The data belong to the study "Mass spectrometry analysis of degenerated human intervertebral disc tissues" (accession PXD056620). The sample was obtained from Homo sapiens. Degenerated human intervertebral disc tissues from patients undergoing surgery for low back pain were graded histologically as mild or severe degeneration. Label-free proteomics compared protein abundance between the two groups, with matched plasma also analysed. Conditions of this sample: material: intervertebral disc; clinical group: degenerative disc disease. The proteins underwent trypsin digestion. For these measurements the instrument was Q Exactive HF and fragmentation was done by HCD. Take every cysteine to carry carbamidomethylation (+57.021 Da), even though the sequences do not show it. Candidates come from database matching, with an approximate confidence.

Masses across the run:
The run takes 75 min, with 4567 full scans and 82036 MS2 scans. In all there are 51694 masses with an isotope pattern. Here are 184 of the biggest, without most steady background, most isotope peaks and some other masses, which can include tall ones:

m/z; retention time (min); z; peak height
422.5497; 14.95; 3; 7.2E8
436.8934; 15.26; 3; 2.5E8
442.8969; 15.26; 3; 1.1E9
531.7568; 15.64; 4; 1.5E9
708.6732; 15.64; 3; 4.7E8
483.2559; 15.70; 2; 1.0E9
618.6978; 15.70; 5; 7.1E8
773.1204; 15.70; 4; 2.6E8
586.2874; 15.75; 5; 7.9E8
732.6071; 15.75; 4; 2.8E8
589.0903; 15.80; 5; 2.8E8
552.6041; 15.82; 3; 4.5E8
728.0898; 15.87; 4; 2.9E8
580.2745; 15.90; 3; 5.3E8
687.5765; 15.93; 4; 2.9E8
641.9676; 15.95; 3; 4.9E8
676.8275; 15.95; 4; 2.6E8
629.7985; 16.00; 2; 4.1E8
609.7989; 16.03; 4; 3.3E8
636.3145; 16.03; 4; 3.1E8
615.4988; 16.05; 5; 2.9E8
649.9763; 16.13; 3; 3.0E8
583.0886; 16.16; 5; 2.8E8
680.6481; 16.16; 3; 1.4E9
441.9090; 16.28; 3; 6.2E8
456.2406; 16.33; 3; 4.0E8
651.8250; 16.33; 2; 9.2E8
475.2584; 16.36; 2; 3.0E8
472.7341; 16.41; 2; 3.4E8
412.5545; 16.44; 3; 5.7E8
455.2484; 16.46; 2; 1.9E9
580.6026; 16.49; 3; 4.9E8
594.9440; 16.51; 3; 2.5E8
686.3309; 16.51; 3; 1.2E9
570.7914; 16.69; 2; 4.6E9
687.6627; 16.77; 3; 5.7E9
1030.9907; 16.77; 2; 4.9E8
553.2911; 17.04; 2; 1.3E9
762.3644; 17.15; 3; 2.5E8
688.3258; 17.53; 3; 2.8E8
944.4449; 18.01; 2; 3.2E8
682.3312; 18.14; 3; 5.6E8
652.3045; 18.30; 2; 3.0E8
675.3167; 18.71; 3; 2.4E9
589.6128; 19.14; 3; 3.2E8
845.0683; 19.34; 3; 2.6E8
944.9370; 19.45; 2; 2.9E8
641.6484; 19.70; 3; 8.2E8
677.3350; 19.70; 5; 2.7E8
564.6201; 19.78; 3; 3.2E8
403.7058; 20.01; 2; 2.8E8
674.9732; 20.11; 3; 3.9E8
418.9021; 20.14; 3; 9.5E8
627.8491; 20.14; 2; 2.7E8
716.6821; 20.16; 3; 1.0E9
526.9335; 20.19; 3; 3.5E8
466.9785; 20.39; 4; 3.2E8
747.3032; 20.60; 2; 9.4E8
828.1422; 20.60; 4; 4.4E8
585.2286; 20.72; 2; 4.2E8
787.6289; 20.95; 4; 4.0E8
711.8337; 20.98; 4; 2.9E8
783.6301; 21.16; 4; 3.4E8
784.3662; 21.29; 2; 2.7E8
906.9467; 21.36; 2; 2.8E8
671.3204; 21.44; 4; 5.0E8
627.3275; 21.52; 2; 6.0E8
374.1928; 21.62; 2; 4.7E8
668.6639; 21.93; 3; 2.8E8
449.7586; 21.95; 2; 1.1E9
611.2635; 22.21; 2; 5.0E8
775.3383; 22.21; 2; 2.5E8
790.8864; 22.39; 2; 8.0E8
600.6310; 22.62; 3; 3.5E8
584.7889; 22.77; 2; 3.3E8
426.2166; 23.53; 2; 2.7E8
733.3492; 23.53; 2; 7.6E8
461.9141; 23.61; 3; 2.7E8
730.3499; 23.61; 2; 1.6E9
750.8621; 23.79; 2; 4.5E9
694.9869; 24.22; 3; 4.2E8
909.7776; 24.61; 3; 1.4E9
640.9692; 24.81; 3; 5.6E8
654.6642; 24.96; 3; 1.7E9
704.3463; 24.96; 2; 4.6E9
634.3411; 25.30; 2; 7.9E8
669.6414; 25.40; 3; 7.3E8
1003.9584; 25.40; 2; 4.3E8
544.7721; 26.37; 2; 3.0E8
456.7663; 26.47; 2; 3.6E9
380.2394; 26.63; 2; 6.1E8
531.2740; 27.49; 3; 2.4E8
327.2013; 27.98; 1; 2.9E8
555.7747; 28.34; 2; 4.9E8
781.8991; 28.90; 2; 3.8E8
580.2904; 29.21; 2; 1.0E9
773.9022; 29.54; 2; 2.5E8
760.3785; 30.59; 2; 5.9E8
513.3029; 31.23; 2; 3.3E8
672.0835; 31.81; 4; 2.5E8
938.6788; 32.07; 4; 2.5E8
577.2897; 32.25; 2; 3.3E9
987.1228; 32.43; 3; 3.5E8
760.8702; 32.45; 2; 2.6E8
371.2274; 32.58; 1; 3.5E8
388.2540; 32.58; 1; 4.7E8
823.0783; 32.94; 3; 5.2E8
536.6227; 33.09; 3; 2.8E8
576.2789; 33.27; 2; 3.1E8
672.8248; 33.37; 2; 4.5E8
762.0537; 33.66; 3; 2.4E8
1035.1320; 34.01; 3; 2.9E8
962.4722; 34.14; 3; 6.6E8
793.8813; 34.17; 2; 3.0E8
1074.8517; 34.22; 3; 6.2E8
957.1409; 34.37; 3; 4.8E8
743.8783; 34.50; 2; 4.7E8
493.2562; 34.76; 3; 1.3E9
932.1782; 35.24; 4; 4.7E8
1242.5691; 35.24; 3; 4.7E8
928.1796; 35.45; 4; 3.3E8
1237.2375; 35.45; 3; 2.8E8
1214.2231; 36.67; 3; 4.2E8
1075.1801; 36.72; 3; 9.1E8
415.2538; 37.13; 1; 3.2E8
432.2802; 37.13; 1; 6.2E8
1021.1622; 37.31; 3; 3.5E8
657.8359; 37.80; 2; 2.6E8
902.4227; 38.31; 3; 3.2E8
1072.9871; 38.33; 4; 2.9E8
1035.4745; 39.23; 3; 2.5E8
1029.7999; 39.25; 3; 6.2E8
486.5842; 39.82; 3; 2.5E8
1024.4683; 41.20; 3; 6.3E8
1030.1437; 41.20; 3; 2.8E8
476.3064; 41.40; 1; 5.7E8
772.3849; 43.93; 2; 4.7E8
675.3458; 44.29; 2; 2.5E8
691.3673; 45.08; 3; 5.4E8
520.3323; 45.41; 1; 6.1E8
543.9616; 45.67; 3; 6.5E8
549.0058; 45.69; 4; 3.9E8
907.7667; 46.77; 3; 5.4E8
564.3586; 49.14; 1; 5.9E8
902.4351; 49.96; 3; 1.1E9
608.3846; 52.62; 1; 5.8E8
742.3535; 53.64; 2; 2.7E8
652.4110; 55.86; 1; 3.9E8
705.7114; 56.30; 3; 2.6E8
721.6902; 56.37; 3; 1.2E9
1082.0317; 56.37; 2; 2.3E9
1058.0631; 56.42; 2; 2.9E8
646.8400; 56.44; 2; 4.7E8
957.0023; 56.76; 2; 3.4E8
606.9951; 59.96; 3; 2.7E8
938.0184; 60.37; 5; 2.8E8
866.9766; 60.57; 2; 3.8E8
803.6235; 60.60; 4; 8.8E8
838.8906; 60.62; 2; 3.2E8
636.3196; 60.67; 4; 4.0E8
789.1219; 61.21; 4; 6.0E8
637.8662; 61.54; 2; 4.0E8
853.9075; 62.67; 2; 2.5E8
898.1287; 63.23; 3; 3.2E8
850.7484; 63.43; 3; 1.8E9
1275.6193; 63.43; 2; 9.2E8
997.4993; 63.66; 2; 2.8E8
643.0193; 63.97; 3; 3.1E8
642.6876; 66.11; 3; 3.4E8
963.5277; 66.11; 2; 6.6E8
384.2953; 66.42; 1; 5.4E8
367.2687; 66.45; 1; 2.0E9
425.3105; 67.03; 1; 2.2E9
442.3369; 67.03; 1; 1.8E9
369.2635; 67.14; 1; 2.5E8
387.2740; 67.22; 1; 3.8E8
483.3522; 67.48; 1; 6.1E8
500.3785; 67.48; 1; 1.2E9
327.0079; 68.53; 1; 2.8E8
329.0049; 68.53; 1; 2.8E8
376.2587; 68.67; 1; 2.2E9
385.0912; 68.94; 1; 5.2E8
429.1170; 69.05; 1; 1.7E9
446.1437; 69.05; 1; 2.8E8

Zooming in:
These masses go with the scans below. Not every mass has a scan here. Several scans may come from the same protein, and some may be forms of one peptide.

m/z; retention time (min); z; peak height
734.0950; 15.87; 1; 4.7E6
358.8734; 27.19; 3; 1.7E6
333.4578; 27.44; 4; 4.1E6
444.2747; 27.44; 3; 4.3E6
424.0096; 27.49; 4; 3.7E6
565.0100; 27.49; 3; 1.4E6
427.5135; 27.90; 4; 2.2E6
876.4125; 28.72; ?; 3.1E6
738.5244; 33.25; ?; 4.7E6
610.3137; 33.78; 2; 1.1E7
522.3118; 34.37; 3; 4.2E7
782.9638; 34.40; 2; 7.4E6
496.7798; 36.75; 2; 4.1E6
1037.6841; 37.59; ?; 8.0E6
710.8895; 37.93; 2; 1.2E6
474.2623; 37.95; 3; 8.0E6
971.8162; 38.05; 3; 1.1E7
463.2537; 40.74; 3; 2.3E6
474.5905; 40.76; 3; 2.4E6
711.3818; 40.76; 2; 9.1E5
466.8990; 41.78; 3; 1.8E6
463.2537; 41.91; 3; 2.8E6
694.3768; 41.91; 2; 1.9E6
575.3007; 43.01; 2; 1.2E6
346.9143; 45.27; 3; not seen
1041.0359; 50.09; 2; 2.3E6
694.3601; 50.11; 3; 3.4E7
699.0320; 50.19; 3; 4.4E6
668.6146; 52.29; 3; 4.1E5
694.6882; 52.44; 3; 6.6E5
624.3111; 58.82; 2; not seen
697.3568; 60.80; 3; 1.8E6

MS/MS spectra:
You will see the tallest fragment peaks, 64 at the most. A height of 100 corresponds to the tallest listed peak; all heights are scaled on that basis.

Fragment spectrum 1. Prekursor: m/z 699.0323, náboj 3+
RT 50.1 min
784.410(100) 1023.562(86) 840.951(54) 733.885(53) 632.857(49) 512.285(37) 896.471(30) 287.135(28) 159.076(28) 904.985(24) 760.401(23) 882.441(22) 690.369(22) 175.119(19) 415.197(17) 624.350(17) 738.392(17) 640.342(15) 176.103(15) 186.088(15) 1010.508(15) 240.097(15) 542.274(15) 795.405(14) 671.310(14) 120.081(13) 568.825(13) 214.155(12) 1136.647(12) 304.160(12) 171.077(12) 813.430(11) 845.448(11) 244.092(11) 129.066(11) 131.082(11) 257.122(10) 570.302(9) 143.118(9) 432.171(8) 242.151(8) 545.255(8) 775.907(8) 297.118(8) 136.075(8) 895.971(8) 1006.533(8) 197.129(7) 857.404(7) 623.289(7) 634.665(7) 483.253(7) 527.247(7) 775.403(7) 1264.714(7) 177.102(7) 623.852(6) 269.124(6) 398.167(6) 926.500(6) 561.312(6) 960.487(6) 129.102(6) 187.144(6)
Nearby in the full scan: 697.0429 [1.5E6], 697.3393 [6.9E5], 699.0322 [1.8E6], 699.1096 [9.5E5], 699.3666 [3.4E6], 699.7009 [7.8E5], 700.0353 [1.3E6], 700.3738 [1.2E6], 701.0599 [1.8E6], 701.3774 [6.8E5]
Best match: TGQQLTSDQLPIK(+14.02)EGYFR, 90%
From: Target of Nesh-SH3 (ABI3BP, Q7Z7G0)
Peak annotations: y1 (175.119), y4 (542.274), y5 (671.310), y6 (813.430), y8 (1023.562), y8^2 (512.285), y9 (1136.647), y9^2 (568.825), y10 (1264.714), y10^2 (632.857), y11^2 (690.369), y12^2 (733.885), y13^2 (784.410), y14^2 (840.951), y15^2 (904.985), b2 (159.076), b3 (287.135), b4 (415.197), y8-17 (1006.533), y10-18^2 (623.852), y13-18^2 (775.403), y15-18^2 (895.971), y15-17^2 (896.471), b3-18 (269.124), b4-17 (398.167), a2 (131.082), internal GQ (186.088), internal QL-28 (214.155), internal QL (242.151), internal DQ (244.092), internal TSDQ (432.171), immonium F (120.081), immonium Y (136.075), y13-18^2 iso1 (775.907)

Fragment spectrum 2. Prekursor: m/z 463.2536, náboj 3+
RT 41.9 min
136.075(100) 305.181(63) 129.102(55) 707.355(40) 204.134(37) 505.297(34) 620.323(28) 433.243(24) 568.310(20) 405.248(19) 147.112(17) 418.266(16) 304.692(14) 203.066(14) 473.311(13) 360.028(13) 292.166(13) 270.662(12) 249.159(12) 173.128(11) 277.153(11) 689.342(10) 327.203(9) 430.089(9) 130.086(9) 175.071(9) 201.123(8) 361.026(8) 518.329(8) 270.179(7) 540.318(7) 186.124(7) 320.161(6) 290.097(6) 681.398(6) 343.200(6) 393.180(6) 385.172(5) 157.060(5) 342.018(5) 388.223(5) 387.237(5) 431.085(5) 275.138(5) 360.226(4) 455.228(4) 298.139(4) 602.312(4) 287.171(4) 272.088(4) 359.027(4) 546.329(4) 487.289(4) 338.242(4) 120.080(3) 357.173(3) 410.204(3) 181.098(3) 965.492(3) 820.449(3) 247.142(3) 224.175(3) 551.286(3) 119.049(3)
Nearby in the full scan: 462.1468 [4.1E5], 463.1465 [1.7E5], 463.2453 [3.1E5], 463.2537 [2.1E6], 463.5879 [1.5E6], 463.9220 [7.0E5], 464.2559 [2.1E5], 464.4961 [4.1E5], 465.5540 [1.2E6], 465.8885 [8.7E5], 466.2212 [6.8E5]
Best match: YKIYLSDSLTGK, 99%
From: Target of Nesh-SH3 (ABI3BP, Q7Z7G0)
Peak annotations: y1 (147.112), y2 (204.134), y3 (305.181), y4 (418.266), y5 (505.297), y6 (620.323), y7 (707.355), b2 (292.166), b3 (405.248), b4 (568.310), b5 (681.398), y1-18 (129.102), y1-17 (130.086), y2-18 (186.124), y3-18 (287.171), y4-17^2 (201.123), y5-18 (487.289), y6-18 (602.312), y7-18 (689.342), y9-18 (965.492), b2-17 (275.138), b3-18 (387.237), b3-17 (388.223), b4-17 (551.286), a4 (540.318), internal SD-28 (175.071), internal SD (203.066), internal IY-28 (249.159), internal SDS-18 (272.088), internal IY (277.153), internal SDS (290.097), internal KIYL (518.329), immonium Y (136.075)

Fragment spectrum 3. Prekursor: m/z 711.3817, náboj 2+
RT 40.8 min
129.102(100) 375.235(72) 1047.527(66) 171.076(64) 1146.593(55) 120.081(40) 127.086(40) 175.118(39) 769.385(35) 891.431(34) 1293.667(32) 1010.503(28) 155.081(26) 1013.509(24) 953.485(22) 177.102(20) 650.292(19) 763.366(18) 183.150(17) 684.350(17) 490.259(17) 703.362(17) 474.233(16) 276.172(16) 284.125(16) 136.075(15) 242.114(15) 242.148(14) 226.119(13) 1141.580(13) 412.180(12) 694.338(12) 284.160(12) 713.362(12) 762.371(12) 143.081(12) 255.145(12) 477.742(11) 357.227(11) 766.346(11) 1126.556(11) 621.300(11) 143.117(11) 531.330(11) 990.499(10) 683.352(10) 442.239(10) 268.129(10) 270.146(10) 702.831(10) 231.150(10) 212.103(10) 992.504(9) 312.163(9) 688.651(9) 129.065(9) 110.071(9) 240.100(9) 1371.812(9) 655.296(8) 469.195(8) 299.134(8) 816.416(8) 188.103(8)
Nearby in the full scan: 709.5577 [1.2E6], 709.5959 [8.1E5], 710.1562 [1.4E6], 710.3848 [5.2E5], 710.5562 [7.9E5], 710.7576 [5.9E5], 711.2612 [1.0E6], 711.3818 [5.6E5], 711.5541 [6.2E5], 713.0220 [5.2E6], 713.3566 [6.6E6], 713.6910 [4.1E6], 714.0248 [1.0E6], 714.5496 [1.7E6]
Best match: KFVGVQLCN(+0.98)SLR, 95%
From: Target of Nesh-SH3 (ABI3BP, Q7Z7G0)
Peak annotations: y1 (175.118), y4 (490.259), y5 (650.292), y6 (763.366), y7 (891.431), y8 (990.499), y10 (1146.593), y11 (1293.667), b2 (276.172), b3 (375.235), b5 (531.330), b9 (1047.527), b3-18 (357.227), immonium F (120.081)

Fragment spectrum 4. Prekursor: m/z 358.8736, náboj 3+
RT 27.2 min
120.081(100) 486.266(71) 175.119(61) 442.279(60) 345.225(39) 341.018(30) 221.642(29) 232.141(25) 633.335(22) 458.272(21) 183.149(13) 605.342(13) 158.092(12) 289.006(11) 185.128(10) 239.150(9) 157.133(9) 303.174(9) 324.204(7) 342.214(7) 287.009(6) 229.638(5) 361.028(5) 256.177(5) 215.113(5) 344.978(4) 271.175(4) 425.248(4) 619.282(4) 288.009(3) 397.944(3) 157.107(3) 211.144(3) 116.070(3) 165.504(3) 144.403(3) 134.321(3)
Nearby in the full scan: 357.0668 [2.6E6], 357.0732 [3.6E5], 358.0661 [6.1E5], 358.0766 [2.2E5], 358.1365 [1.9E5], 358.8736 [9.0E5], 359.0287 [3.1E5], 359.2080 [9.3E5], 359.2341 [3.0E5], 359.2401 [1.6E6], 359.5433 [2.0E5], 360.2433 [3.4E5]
Best match: VRTEFPLGR, 99%
From: Matrilin-4 (MATN4, O95460)
Peak annotations: y1 (175.119), y2 (232.141), y3 (345.225), y4 (442.279), y4^2 (221.642), b2 (256.177), b4 (486.266), b5 (633.335), y1-18 (157.107), y1-17 (158.092), y2-17 (215.113), y4-17 (425.248), b2-17 (239.150), b2-17^2 (120.081), a4 (458.272), a5 (605.342), internal PL-28 (183.149), internal PL (211.144)

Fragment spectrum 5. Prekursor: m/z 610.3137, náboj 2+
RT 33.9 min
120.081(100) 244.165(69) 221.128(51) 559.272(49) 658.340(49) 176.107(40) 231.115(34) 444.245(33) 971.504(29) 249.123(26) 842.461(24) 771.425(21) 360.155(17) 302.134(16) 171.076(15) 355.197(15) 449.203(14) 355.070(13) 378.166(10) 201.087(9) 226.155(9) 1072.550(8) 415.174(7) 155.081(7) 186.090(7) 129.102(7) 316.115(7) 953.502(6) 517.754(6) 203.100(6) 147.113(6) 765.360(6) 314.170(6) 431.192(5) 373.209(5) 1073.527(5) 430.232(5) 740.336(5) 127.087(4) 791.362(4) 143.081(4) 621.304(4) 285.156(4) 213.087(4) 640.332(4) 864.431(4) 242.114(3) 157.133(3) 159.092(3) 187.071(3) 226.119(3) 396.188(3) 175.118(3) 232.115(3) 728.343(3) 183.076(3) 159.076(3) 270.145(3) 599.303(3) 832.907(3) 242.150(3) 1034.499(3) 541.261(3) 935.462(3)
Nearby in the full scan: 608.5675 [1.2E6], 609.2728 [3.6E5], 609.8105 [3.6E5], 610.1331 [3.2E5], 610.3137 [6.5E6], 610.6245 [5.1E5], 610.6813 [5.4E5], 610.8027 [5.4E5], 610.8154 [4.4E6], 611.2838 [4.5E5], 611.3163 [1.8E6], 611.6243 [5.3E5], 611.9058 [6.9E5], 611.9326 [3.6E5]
Best match: FTEAIVDAEPK, 99%
From: Target of Nesh-SH3 (ABI3BP, Q7Z7G0)
Peak annotations: y1 (147.113), y2 (244.165), y3 (373.209), y4 (444.245), y5 (559.272), y6 (658.340), y7 (771.425), y8 (842.461), y9 (971.504), y10 (1072.550), b2 (249.123), b3 (378.166), b4 (449.203), y1-18 (129.102), y2-18 (226.155), y3-18 (355.197), y5-18 (541.261), y6-18 (640.332), y9-18 (953.502), b2-18 (231.115), b3-18 (360.155), b4-18 (431.192), a2 (221.128), internal DA-28 (159.076), internal EA-18 (183.076), internal DA (187.071), internal EA (201.087), internal TEA (302.134), internal EAI (314.170), internal DAE (316.115), immonium F (120.081)

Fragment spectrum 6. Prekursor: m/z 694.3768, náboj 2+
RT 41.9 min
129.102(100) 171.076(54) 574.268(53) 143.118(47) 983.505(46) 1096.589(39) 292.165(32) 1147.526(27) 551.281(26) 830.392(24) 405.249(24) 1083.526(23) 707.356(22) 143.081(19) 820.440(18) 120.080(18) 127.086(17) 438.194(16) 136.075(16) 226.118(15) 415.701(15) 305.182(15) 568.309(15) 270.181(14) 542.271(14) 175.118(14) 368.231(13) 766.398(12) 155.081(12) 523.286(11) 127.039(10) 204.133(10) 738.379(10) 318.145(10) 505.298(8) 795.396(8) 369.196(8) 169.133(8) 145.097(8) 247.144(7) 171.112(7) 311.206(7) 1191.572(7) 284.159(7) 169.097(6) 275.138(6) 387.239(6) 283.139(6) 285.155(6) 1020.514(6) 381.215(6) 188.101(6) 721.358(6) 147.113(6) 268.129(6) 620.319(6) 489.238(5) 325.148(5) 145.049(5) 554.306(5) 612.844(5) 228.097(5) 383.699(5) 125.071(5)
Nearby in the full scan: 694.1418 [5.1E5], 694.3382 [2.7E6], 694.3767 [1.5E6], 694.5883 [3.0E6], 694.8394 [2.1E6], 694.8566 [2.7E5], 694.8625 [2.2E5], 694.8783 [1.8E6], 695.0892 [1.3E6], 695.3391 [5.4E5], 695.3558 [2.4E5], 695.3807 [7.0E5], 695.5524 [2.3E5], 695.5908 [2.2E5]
The same neutral mass as scan 2, in a different charge state and at about the same time. Recurring here: that scan's b3, b4, y1, y2, y3, y5, y6 and y7.
Best match: YKIYLSDSLTGK, 99%
From: Target of Nesh-SH3 (ABI3BP, Q7Z7G0)
Peak annotations: y1 (147.113), y2 (204.133), y3 (305.182), y5 (505.298), y6 (620.319), y7 (707.356), y8 (820.440), y9 (983.505), y10 (1096.589), y11^2 (612.844), b2 (292.165), b3 (405.249), b4 (568.309), y1-18 (129.102), b2-17 (275.138), b3-18 (387.239), b4-17 (551.281), immonium Y (136.075)

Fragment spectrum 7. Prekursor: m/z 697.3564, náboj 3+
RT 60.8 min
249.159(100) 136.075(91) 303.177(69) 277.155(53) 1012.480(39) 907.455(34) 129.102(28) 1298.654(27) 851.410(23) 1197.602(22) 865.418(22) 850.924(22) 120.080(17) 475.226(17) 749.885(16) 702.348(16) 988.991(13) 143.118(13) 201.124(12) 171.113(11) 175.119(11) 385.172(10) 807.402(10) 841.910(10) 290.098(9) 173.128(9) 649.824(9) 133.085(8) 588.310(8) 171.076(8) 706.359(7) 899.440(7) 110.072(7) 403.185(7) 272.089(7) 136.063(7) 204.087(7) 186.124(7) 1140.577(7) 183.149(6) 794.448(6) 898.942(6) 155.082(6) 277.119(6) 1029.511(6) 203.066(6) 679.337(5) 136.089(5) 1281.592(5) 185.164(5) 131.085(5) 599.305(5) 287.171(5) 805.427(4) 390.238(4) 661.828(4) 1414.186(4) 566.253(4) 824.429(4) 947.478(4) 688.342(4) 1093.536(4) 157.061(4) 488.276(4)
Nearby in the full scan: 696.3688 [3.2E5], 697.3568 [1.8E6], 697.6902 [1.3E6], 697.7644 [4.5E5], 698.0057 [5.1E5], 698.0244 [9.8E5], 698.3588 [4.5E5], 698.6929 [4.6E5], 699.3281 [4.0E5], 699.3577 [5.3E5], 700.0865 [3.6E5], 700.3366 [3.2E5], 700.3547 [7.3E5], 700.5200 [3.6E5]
Best match: IYLSDSLTGKFYNIGDQR, 99%
From: Target of Nesh-SH3 (ABI3BP, Q7Z7G0)
Peak annotations: y1 (175.119), y2 (303.177), y4 (475.226), y5 (588.310), y6 (702.348), y7 (865.418), y8 (1012.480), y9 (1140.577), y10 (1197.602), y10^2 (599.305), y11 (1298.654), y11^2 (649.824), y12^2 (706.359), y13^2 (749.885), y14^2 (807.402), y15^2 (850.924), y16^2 (907.455), y17^2 (988.991), b2 (277.155), b3 (390.238), b6 (679.337), y15-18^2 (841.910), y16-17^2 (898.942), a2 (249.159), internal IG-28 (143.118), internal IG (171.113), internal LS-28 (173.128), internal GK (186.124), internal LS (201.124), internal SD (203.066), internal SDS-18 (272.089), internal TGK (287.171), internal SDS (290.098), internal LSDS (403.185), immonium F (120.080), immonium Y (136.075), y16-17^2 iso1 (899.440)

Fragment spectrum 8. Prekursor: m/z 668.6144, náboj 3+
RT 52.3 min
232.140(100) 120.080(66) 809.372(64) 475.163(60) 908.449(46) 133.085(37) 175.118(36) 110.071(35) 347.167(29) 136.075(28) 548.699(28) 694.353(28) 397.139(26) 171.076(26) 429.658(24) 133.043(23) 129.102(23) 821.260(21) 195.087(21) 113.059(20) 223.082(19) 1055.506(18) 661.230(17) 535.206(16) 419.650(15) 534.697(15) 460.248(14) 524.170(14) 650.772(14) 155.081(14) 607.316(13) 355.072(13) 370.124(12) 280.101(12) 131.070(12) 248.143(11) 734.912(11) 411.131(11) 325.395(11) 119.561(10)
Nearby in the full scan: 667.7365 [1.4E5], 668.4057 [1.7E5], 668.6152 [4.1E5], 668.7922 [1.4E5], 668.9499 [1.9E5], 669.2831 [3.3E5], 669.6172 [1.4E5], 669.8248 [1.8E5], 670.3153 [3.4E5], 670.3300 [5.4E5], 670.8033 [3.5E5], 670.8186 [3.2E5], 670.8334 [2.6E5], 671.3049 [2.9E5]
Best match: (+27.99)-GHGEDHCQFVDSFLDGR, 90%
From: Target of Nesh-SH3 (ABI3BP, Q7Z7G0)
Peak annotations: y1 (175.118), y2 (232.140), y3 (347.167), y4 (460.248), y5 (607.316), y6 (694.353), y7 (809.372), y8 (908.449), y9 (1055.506), b2 (223.082), b3 (280.101), b5 (524.170), b6 (661.230), b7 (821.260), b7^2 (411.131), b8^2 (475.163), b9^2 (548.699), a2 (195.087), immonium H (110.071), immonium F (120.080), immonium C(cam) (133.043)

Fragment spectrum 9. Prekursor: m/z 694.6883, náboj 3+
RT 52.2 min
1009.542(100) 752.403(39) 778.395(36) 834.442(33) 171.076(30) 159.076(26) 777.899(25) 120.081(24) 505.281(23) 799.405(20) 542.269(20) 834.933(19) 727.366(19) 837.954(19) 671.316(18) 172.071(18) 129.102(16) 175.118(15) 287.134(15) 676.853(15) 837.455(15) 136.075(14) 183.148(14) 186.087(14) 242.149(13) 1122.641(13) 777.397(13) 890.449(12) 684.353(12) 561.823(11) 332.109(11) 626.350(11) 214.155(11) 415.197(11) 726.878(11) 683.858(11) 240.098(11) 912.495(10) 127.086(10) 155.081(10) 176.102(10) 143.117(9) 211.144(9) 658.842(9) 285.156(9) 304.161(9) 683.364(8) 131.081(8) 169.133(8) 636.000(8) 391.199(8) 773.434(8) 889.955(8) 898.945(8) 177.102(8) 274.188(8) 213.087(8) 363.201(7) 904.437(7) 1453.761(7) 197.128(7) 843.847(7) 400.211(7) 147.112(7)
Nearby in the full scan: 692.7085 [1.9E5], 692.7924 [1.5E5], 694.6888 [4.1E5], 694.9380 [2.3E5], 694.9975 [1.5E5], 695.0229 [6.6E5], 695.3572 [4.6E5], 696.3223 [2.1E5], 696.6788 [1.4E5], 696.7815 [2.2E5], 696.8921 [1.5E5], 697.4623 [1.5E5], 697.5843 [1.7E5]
Relative to scan 1, this peptide measures about 13.03 Da lighter. The peaks in common include scan 1's b2, b3, b4, y1, y4 and y5. Shifted by that mass, divided by the ion's charge: that scan's y10^2 to 626.350, y11^2 to 683.858, y12^2 to 727.366, y13^2 to 777.899, y14^2 to 834.442.
Best match: TGQQLTSDQ(+0.98)LPIKEGYFR, 98%
From: Target of Nesh-SH3 (ABI3BP, Q7Z7G0)
Peak annotations: y1 (175.118), y4 (542.269), y5 (671.316), y6 (799.405), y6^2 (400.211), y7 (912.495), y8 (1009.542), y8^2 (505.281), y9 (1122.641), y9^2 (561.823), y10^2 (626.350), y11^2 (683.858), y12 (1453.761), y12^2 (727.366), y13^2 (777.899), y14^2 (834.442), b2 (159.076), b3 (287.134), b4 (415.197), y6-18^2 (391.199), y15-17^2 (889.955), a2 (131.081), internal GQ (186.087), internal LP (211.144), internal QL-28 (214.155), internal QL (242.149), internal SDQ(+0.98) (332.109), immonium F (120.081), immonium Y (136.075), y13^2 iso1 (778.395), y15-17^2 iso1 (890.449)

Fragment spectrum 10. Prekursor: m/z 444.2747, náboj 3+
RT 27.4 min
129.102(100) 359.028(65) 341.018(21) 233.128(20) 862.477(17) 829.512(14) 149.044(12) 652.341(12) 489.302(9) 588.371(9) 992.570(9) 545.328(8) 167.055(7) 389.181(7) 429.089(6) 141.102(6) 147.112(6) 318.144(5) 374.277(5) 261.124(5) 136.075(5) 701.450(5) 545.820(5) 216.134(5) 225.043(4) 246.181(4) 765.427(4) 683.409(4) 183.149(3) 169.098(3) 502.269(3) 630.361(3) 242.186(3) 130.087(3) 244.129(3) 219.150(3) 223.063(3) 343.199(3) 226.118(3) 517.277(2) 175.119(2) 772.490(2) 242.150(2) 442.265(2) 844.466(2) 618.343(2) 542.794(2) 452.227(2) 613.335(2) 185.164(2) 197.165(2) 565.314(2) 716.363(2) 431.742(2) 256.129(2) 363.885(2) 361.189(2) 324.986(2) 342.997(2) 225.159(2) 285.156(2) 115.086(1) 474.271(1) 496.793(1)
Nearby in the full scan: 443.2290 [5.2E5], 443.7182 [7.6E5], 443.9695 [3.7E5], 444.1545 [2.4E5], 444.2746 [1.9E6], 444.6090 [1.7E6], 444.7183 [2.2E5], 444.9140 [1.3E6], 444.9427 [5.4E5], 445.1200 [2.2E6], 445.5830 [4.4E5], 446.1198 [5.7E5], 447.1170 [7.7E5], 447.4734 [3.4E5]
Best match: LKPYGALVDKVK, 99%
From: Collagen alpha-1(VI) chain (COL6A1, P12109)
Peak annotations: y1 (147.112), y2 (246.181), y3 (374.277), y4 (489.302), y5 (588.371), y6 (701.450), y7 (772.490), y8 (829.512), y9 (992.570), y9^2 (496.793), b2 (242.186), b6 (630.361), y1-18 (129.102), y1-17 (130.087), b2-17 (225.159), b6-17 (613.335), immonium Y (136.075)

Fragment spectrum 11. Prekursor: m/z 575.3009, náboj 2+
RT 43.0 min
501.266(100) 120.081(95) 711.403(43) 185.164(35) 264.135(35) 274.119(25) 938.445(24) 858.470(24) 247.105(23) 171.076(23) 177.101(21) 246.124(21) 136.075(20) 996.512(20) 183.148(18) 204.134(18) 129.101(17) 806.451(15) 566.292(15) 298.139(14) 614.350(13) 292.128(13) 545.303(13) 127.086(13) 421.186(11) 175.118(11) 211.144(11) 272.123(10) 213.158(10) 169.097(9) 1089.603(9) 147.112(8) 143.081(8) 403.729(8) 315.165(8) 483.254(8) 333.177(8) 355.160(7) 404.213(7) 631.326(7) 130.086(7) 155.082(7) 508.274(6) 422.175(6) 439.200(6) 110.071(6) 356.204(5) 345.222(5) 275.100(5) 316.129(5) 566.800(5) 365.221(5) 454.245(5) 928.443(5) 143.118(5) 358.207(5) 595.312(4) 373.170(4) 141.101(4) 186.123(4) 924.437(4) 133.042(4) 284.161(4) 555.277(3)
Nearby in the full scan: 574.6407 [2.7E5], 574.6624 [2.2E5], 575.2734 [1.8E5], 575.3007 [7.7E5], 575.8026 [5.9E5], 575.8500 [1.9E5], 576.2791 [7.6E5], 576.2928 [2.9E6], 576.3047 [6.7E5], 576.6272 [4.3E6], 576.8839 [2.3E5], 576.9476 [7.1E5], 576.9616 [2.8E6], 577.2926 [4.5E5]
Best match: QYFPLPAEGK, 99%
From: Target of Nesh-SH3 (ABI3BP, Q7Z7G0)
Peak annotations: y1 (147.112), y2 (204.134), y3 (333.177), y4 (404.213), y5 (501.266), y6 (614.350), y7 (711.403), y7^2 (356.204), y8 (858.470), b2 (292.128), b3 (439.200), y1-18 (129.101), y1-17 (130.086), y2-18 (186.123), y3-18 (315.165), y5-18 (483.254), b2-18 (274.119), b2-17 (275.100), b3-18 (421.186), b3-17 (422.175), b5-18 (631.326), a2 (264.135), parent-18^2 (566.292), internal PA-28 (141.101), internal PA (169.097), internal PL-28 (183.148), internal PL (211.144), internal PAE (298.139), internal PAEG (355.160), internal PLPAE (508.274), immonium F (120.081), immonium Y (136.075)

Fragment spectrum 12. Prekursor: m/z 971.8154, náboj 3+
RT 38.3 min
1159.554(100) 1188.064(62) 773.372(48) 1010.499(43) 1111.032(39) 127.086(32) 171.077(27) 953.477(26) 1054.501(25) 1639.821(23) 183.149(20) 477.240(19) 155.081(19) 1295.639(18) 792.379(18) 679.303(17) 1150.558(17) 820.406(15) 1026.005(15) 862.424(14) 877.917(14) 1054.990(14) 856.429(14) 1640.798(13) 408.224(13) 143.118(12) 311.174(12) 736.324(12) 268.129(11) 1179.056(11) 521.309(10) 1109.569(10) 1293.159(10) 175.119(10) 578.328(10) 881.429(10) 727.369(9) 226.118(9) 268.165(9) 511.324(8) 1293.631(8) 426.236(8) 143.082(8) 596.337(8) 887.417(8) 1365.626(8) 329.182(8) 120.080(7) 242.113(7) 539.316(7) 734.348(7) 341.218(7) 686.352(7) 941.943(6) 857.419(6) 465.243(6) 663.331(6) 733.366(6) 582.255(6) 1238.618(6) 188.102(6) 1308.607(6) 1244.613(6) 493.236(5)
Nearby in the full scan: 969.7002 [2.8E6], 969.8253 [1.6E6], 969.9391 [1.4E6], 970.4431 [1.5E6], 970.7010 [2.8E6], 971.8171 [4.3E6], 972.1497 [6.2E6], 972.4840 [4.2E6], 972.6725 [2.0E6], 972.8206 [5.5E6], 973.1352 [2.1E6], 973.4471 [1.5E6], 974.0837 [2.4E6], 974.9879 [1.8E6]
Best match: none found

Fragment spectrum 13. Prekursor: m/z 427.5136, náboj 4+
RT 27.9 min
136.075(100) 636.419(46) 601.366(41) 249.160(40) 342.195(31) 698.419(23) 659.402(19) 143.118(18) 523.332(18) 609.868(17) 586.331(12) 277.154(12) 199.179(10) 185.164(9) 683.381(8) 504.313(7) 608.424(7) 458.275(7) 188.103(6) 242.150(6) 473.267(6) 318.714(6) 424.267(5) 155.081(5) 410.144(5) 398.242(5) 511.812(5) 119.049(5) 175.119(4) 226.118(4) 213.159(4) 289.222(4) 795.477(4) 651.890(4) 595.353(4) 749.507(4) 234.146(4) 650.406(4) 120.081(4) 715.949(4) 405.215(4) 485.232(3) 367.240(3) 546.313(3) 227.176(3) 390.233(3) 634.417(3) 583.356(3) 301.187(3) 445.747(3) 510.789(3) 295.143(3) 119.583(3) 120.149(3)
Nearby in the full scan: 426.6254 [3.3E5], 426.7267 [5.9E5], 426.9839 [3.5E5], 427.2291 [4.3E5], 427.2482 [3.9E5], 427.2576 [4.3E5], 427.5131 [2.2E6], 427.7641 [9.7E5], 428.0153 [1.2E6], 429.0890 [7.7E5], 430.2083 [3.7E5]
Best match: YLIVVRPAPPPSQK(+14.02)K, 60%; alternatively YLIVVRPAPPPSQKK(+14.02), 30%
From: Target of Nesh-SH3 (ABI3BP, Q7Z7G0)
Peak annotations, assuming the first: y2 (289.222), y4 (504.313), y5 (601.366), y5^2 (301.187), y6 (698.419), y7 (795.477), y7^2 (398.242), y11^2 (609.868), y12^2 (659.402), y13^2 (715.949), b2 (277.154), y5-18 (583.356), a2 (249.160), internal IV-28 (185.164), internal LI-28 (199.179), internal IV (213.159), internal LI (227.176), internal VRPA (424.267), immonium Y (136.075)

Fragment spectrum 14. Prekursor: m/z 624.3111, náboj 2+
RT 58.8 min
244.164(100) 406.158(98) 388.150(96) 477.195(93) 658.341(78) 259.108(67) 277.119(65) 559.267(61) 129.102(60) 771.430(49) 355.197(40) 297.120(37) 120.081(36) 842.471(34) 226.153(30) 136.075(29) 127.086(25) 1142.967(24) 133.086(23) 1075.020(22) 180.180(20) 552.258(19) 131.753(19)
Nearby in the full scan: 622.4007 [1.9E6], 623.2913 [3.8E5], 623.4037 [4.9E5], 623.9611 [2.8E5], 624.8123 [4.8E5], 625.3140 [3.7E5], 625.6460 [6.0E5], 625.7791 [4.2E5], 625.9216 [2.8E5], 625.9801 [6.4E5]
Relative to scan 5, the neutral mass is about 27.99 Da heavier. Shared peaks include that scan's y2, y5, y6, y7 and y8. Moved by the same mass: that scan's b2 to 277.119, b3 to 406.158, b4 to 477.195.
Best match: (+27.99)-FTEAIVDAEPK, 90%
From: Target of Nesh-SH3 (ABI3BP, Q7Z7G0)
Peak annotations: y2 (244.164), y5 (559.267), y6 (658.341), y7 (771.430), y8 (842.471), b2 (277.119), b3 (406.158), b4 (477.195), y1-18 (129.102), y2-18 (226.153), y3-18 (355.197), b2-18 (259.108), b3-18 (388.150), immonium F (120.081)

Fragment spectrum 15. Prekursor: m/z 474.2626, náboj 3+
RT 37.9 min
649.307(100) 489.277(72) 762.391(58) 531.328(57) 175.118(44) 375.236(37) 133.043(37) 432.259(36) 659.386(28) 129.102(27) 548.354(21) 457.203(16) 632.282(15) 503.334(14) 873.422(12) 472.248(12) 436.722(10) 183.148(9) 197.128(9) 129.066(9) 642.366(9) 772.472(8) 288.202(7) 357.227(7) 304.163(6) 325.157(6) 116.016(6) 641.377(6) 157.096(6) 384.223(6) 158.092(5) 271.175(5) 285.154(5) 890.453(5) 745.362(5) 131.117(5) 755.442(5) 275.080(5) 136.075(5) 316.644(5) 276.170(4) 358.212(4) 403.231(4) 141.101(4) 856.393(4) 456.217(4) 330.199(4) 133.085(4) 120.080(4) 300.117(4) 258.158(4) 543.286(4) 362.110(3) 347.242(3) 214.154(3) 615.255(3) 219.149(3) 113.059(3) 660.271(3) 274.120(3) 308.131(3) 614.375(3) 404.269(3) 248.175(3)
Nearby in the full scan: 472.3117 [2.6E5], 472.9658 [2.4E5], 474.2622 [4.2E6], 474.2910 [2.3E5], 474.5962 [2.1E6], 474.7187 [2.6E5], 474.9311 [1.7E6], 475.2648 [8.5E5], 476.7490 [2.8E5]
Compared with scan 3, the neutral mass is about 0.98 Da lighter. The peaks in common include that scan's b2, b3, b5 and y1. Moved by the same mass: scan 3's y4 to 489.277, y5 to 649.307, y6 to 762.391, y7 to 890.453.
Best match: KFVGVQLCNSLR, 99%
From: Target of Nesh-SH3 (ABI3BP, Q7Z7G0)
Peak annotations: y1 (175.118), y2 (288.202), y4 (489.277), y5 (649.307), y5^2 (325.157), y6 (762.391), y7 (890.453), b2 (276.170), b3 (375.236), b4 (432.259), b5 (531.328), b6 (659.386), b6^2 (330.199), b7 (772.472), y1-17 (158.092), y2-17 (271.175), y4-17 (472.248), y5-17 (632.282), y5-17^2 (316.644), y6-17 (745.362), y7-17 (873.422), y7-18^2 (436.722), b2-18 (258.158), b3-18 (357.227), b3-17 (358.212), b6-18 (641.377), b6-17 (642.366), b7-17 (755.442), a2 (248.175), a3 (347.242), a5 (503.334), internal VG-28 (129.102), internal VG (157.096), internal LC (274.120), internal CN (275.080), internal GVQ (285.154), internal FVG (304.163), internal CNS (362.110), internal VGVQ (384.223), internal FVGV (403.231), immonium F (120.080), immonium C(cam) (133.043)

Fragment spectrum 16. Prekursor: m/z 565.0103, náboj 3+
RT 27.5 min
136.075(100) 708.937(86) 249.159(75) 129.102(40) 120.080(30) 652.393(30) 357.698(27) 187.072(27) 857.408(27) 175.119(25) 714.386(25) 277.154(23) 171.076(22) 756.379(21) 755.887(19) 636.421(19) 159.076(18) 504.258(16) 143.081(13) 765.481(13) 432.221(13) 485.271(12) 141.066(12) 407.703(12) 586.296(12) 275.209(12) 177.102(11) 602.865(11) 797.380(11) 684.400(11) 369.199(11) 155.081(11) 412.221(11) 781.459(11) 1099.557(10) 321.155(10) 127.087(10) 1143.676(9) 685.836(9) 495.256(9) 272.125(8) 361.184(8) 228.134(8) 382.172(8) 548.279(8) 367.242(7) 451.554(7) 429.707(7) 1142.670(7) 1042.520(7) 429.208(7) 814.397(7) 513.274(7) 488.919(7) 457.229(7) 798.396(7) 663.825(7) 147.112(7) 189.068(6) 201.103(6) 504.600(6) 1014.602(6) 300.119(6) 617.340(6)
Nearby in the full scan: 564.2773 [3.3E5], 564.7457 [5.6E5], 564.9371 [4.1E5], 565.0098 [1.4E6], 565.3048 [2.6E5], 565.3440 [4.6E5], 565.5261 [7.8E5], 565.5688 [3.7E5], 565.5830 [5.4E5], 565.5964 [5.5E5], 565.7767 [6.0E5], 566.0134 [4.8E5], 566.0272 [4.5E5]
Best match: YLIVVRPAPPPSQKK, 99%
From: Target of Nesh-SH3 (ABI3BP, Q7Z7G0)
Peak annotations: y1 (147.112), y2 (275.209), y6 (684.400), y7 (781.459), y11^2 (602.865), y12^2 (652.393), y13^2 (708.937), y14^2 (765.481), b2 (277.154), y1-18 (129.102), a2 (249.159), immonium Y (136.075)

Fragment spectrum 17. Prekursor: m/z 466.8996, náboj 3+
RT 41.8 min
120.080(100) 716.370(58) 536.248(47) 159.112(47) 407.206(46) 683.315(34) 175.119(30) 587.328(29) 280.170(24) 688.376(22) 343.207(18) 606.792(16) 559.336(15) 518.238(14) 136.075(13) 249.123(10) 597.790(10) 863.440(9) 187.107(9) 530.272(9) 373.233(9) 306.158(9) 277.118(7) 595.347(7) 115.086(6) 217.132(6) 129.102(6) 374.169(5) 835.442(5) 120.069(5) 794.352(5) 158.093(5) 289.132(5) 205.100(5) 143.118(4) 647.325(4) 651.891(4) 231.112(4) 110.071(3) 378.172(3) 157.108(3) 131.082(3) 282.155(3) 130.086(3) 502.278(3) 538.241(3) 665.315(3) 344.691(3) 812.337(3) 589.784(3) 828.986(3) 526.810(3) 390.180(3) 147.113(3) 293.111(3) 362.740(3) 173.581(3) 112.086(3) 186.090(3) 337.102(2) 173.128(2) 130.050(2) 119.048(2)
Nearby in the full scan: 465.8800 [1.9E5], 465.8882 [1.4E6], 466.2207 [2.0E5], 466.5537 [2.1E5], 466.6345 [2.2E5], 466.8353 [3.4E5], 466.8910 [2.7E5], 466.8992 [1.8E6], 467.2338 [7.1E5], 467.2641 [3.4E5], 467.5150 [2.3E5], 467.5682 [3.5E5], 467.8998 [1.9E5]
Best match: SVRPFEFETMR, 99%
From: Matrilin-4 (MATN4, O95460)
Peak annotations: y1 (175.119), y2 (306.158), y3 (407.206), y4 (536.248), y5 (683.315), y9^2 (606.792), b2 (187.107), b3 (343.207), b5 (587.328), b6 (716.370), b7 (863.440), y1-18 (157.108), y1-17 (158.093), y2-17 (289.132), y3-17 (390.180), y4-18 (518.238), y6-18 (794.352), y9-18^2 (597.790), y10-18^2 (647.325), a2 (159.112), a5 (559.336), a6 (688.376), a7 (835.442), internal FE-28 (249.123), internal FE (277.118), internal PFE (374.169), internal RPFE (530.272), immonium R-17 (112.086), immonium F (120.080)

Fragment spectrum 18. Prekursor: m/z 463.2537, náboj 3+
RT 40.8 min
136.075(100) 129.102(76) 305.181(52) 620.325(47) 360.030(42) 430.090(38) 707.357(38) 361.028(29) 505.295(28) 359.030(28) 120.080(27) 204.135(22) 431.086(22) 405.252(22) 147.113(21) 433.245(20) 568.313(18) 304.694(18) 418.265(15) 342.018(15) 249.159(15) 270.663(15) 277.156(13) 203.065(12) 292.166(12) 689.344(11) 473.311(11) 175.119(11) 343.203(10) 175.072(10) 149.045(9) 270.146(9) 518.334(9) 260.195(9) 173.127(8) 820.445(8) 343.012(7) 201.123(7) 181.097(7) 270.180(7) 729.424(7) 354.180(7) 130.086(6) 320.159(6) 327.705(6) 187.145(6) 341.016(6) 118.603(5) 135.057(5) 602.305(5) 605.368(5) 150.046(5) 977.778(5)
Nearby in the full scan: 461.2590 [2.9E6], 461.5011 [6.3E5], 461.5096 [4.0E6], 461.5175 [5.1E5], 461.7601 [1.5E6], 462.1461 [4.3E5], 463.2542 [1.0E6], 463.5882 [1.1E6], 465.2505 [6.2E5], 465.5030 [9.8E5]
The same neutral mass as scan 6, in a different charge state. Recurring here: that scan's b4, y1, y2, y3, y5, y6, y7 and y8.
Best match: YKIYLSDSLTGK, 99%
From: Target of Nesh-SH3 (ABI3BP, Q7Z7G0)
Peak annotations: y1 (147.113), y2 (204.135), y3 (305.181), y4 (418.265), y5 (505.295), y6 (620.325), y7 (707.357), y7^2 (354.180), y8 (820.445), b2 (292.166), b3 (405.252), b4 (568.313), y1-18 (129.102), y1-17 (130.086), y4-17^2 (201.123), y7-18 (689.344), internal SD-28 (175.072), internal SD (203.065), internal IY-28 (249.159), internal IY (277.156), internal KIYL (518.334), immonium Y (136.075)

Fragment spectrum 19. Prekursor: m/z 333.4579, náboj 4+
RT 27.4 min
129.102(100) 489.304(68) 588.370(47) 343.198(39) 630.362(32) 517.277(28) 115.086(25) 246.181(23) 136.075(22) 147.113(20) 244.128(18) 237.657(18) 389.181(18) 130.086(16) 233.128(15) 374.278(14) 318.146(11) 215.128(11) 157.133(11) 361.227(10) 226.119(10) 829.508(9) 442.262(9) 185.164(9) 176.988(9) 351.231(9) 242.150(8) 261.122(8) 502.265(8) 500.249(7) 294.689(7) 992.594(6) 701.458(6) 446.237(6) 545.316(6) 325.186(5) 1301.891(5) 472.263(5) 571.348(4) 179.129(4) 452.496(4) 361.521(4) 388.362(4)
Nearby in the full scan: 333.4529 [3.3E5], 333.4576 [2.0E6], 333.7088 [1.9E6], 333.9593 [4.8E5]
Same neutral mass as scan 10, at another charge and at about the same time. Shared peaks include scan 10's b6, y1, y2, y3, y4, y5, y6 and y8.
Best match: LKPYGALVDKVK, 99%
From: Collagen alpha-1(VI) chain (COL6A1, P12109)
Peak annotations: y1 (147.113), y2 (246.181), y3 (374.278), y4 (489.304), y5 (588.370), y5^2 (294.689), y6 (701.458), y6^2 (351.231), y8 (829.508), y10^2 (545.316), b6 (630.362), y1-18 (129.102), y1-17 (130.086), y3-17^2 (179.129), y5-17 (571.348), internal PY-28 (233.128), internal GAL (242.150), internal DK (244.128), internal PY (261.122), internal PYG (318.146), internal VDK (343.198), internal PYGA (389.181), internal KPYG (446.237), internal PYGAL (502.265), immonium Y (136.075)

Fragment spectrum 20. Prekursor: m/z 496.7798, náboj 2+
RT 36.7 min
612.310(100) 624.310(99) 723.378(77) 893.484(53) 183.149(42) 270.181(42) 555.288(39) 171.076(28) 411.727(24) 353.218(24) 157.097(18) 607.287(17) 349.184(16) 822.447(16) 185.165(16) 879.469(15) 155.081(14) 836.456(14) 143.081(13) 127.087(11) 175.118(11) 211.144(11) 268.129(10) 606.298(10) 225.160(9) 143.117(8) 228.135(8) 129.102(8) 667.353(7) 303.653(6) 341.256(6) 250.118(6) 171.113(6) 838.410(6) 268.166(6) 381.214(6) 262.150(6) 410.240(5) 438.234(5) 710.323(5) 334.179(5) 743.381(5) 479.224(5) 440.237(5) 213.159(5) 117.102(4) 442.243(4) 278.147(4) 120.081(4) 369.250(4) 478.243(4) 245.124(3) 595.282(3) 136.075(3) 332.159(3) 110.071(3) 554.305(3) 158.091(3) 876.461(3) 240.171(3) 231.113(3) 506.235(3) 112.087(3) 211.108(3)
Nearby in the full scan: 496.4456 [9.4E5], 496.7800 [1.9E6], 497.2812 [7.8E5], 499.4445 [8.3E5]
Best match: VGLVQFSSR, 99%
From: Matrilin-4 (MATN4, O95460)
Peak annotations: y1 (175.118), y2 (262.150), y3 (349.184), y5 (624.310), y6 (723.378), y7 (836.456), y8 (893.484), b2 (157.097), b3 (270.181), b4 (369.250), y1-17 (158.091), y2-17 (245.124), y3-17 (332.159), y4-18 (478.243), y4-17 (479.224), y5-18 (606.298), y5-17 (607.287), y5-18^2 (303.653), y8-17 (876.461), y8-18^2 (438.234), a2 (129.102), a4 (341.256), internal GL-28 (143.117), internal GL (171.113), internal LV-28 (185.165), internal LV (213.159), internal VQ (228.135), immonium R-17 (112.087), immonium F (120.081)

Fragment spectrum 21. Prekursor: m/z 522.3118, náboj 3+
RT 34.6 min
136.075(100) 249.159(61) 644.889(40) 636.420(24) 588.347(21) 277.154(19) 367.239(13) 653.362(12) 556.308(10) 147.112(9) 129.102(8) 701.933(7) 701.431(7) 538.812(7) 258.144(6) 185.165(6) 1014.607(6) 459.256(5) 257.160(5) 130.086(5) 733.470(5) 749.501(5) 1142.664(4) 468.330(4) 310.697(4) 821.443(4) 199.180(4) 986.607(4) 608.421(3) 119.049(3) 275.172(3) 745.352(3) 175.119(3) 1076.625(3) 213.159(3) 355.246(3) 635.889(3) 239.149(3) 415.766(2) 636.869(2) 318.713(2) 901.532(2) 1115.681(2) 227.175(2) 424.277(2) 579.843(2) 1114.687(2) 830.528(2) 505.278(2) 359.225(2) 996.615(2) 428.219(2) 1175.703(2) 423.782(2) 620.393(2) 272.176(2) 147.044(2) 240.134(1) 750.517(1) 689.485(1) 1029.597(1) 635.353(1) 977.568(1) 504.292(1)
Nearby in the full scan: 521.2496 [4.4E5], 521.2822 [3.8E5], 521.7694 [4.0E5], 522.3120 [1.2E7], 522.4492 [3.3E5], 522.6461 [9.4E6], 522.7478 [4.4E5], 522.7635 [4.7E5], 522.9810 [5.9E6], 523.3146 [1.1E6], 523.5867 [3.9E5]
Relative to scan 16, the neutral mass is about 128.10 Da lighter. The peaks in common include scan 16's b2 and y1. Shifted by that mass, divided by the ion's charge: scan 16's y6 to 556.308 (y5 here), y7 to 653.362 (y6 here), y11^2 to 538.812 (y10^2 here), y12^2 to 588.347 (y11^2 here), y13^2 to 644.889 (y12^2 here).
Best match: YLIVVRPAPPPSQK, 99%
From: Target of Nesh-SH3 (ABI3BP, Q7Z7G0)
Peak annotations: y1 (147.112), y2 (275.172), y4 (459.256), y5 (556.308), y6 (653.362), y8 (821.443), y10 (1076.625), y10^2 (538.812), y11 (1175.703), y11^2 (588.347), y12^2 (644.889), y13^2 (701.431), b2 (277.154), y1-18 (129.102), y1-17 (130.086), y2-18 (257.160), y2-17 (258.144), y6-18 (635.353), y12-18^2 (635.889), b12-18^2 (636.869), a2 (249.159), internal IV-28 (185.165), internal LI-28 (199.180), internal IV (213.159), internal LI (227.175), internal VVR (355.246), internal IVVR (468.330), immonium Y (136.075), y13^2 iso1 (701.933)

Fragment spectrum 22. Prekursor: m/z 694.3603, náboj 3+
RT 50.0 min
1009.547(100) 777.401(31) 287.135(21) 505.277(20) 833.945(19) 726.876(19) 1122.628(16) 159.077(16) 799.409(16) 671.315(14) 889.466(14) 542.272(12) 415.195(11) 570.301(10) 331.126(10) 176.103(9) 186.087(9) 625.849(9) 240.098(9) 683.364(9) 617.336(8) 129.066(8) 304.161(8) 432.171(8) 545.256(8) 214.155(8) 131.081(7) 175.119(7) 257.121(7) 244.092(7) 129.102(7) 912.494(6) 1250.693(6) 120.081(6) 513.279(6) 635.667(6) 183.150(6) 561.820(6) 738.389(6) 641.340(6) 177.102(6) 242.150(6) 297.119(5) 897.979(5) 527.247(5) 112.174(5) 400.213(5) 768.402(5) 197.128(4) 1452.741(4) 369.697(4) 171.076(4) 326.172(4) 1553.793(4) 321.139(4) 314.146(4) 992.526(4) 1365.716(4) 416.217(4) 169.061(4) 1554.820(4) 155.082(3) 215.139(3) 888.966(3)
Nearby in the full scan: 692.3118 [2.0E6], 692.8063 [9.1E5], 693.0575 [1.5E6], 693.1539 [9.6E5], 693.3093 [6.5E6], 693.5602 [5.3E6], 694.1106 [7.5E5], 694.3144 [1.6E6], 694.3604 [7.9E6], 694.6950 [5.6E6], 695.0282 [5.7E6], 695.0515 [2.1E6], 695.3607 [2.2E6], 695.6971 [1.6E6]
Compared with scan 9, this peptide measures about 0.98 Da lighter. Shared peaks include scan 9's y5, y6, y6^2, y7, y8, y8^2, y9 and y9^2. Shifted by that mass, divided by the ion's charge: scan 9's y10^2 to 625.849, y11^2 to 683.364, y12^2 to 726.876, y13^2 to 777.401, y14^2 to 833.945.
Best match: TGQQLTSDQLPIKEGYFR, 99%
From: Target of Nesh-SH3 (ABI3BP, Q7Z7G0)
Peak annotations: y1 (175.119), y4 (542.272), y5 (671.315), y6 (799.409), y6^2 (400.213), y7 (912.494), y8 (1009.547), y8^2 (505.277), y9 (1122.628), y9^2 (561.820), y10 (1250.693), y10^2 (625.849), y11 (1365.716), y11^2 (683.364), y12 (1452.741), y12^2 (726.876), y13 (1553.793), y13^2 (777.401), y14^2 (833.945), y15^2 (897.979), b2 (159.077), b3 (287.135), b4 (415.195), y8-17 (992.526), y10-17^2 (617.336), y13-18^2 (768.402), y15-18^2 (888.966), y15-17^2 (889.466), a2 (131.081), internal GQ (186.087), internal LT-18 (197.128), internal QL-28 (214.155), internal LT (215.139), internal QL (242.150), internal DQ (244.092), internal GQQ (314.146), internal SDQ (331.126), internal TSDQ (432.171), immonium F (120.081)

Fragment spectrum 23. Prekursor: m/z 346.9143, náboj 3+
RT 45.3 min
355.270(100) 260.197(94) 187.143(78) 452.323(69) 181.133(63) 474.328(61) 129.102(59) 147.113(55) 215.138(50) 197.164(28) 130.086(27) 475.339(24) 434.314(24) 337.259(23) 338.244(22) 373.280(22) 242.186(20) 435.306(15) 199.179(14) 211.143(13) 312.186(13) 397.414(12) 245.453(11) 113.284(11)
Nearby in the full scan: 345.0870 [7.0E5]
Best match: KLIPITIIK, 99%
From: Target of Nesh-SH3 (ABI3BP, Q7Z7G0)
Peak annotations: y1 (147.113), y2 (260.197), y3 (373.280), y3^2 (187.143), y4 (474.328), b2 (242.186), b3 (355.270), b4 (452.323), y1-18 (129.102), y1-17 (130.086), b3-18 (337.259), b3-17 (338.244), b4-18 (434.314), internal IP (211.143), internal IT (215.138)

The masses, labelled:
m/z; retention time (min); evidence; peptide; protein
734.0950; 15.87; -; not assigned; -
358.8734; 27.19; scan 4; VRTEFPLGR; MATN4
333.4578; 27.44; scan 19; LKPYGALVDKVK; COL6A1
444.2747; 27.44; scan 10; LKPYGALVDKVK; COL6A1
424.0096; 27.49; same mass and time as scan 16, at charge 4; YLIVVRPAPPPSQKK; ABI3BP
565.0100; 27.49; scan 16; YLIVVRPAPPPSQKK; ABI3BP
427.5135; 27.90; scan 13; YLIVVRPAPPPSQK(+14.02)K (site uncertain); ABI3BP
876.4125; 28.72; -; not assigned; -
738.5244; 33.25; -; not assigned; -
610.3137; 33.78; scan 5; FTEAIVDAEPK; ABI3BP
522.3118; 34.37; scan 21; YLIVVRPAPPPSQK; ABI3BP
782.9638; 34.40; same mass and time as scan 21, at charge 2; YLIVVRPAPPPSQK; ABI3BP
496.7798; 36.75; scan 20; VGLVQFSSR; MATN4
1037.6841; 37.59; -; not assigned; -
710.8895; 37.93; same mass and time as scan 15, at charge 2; KFVGVQLCNSLR; ABI3BP
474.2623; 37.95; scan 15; KFVGVQLCNSLR; ABI3BP
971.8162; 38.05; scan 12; not assigned; -
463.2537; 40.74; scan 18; YKIYLSDSLTGK; ABI3BP
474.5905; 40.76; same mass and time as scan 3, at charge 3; KFVGVQLCN(+0.98)SLR; ABI3BP
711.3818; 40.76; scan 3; KFVGVQLCN(+0.98)SLR; ABI3BP
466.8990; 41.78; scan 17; SVRPFEFETMR; MATN4
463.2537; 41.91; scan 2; YKIYLSDSLTGK; ABI3BP
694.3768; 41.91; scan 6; YKIYLSDSLTGK; ABI3BP
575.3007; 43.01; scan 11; QYFPLPAEGK; ABI3BP
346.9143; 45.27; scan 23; KLIPITIIK; ABI3BP
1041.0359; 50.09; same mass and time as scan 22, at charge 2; TGQQLTSDQLPIKEGYFR; ABI3BP
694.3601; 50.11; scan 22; TGQQLTSDQLPIKEGYFR; ABI3BP
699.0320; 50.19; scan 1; TGQQLTSDQLPIK(+14.02)EGYFR; ABI3BP
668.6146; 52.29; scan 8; (+27.99)-GHGEDHCQFVDSFLDGR; ABI3BP
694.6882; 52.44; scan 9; TGQQLTSDQ(+0.98)LPIKEGYFR; ABI3BP
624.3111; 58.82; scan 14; (+27.99)-FTEAIVDAEPK; ABI3BP
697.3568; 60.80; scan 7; IYLSDSLTGKFYNIGDQR; ABI3BP

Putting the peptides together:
- Scans 1, 2, 3, 5, 6, 7, 8, 9, 11, 13, 14, 15, 16, 18, 21, 22 and 23: 10 peptides of Target of Nesh-SH3 (ABI3BP, Q7Z7G0). These scans cover residues 71-106, 239-247 and 968-1034 of its 1068 residues.
- Scans 4, 17 and 20: 3 peptides of Matrilin-4 (MATN4, O95460). These scans cover residues 44-54 and 425-442 of its 622 residues.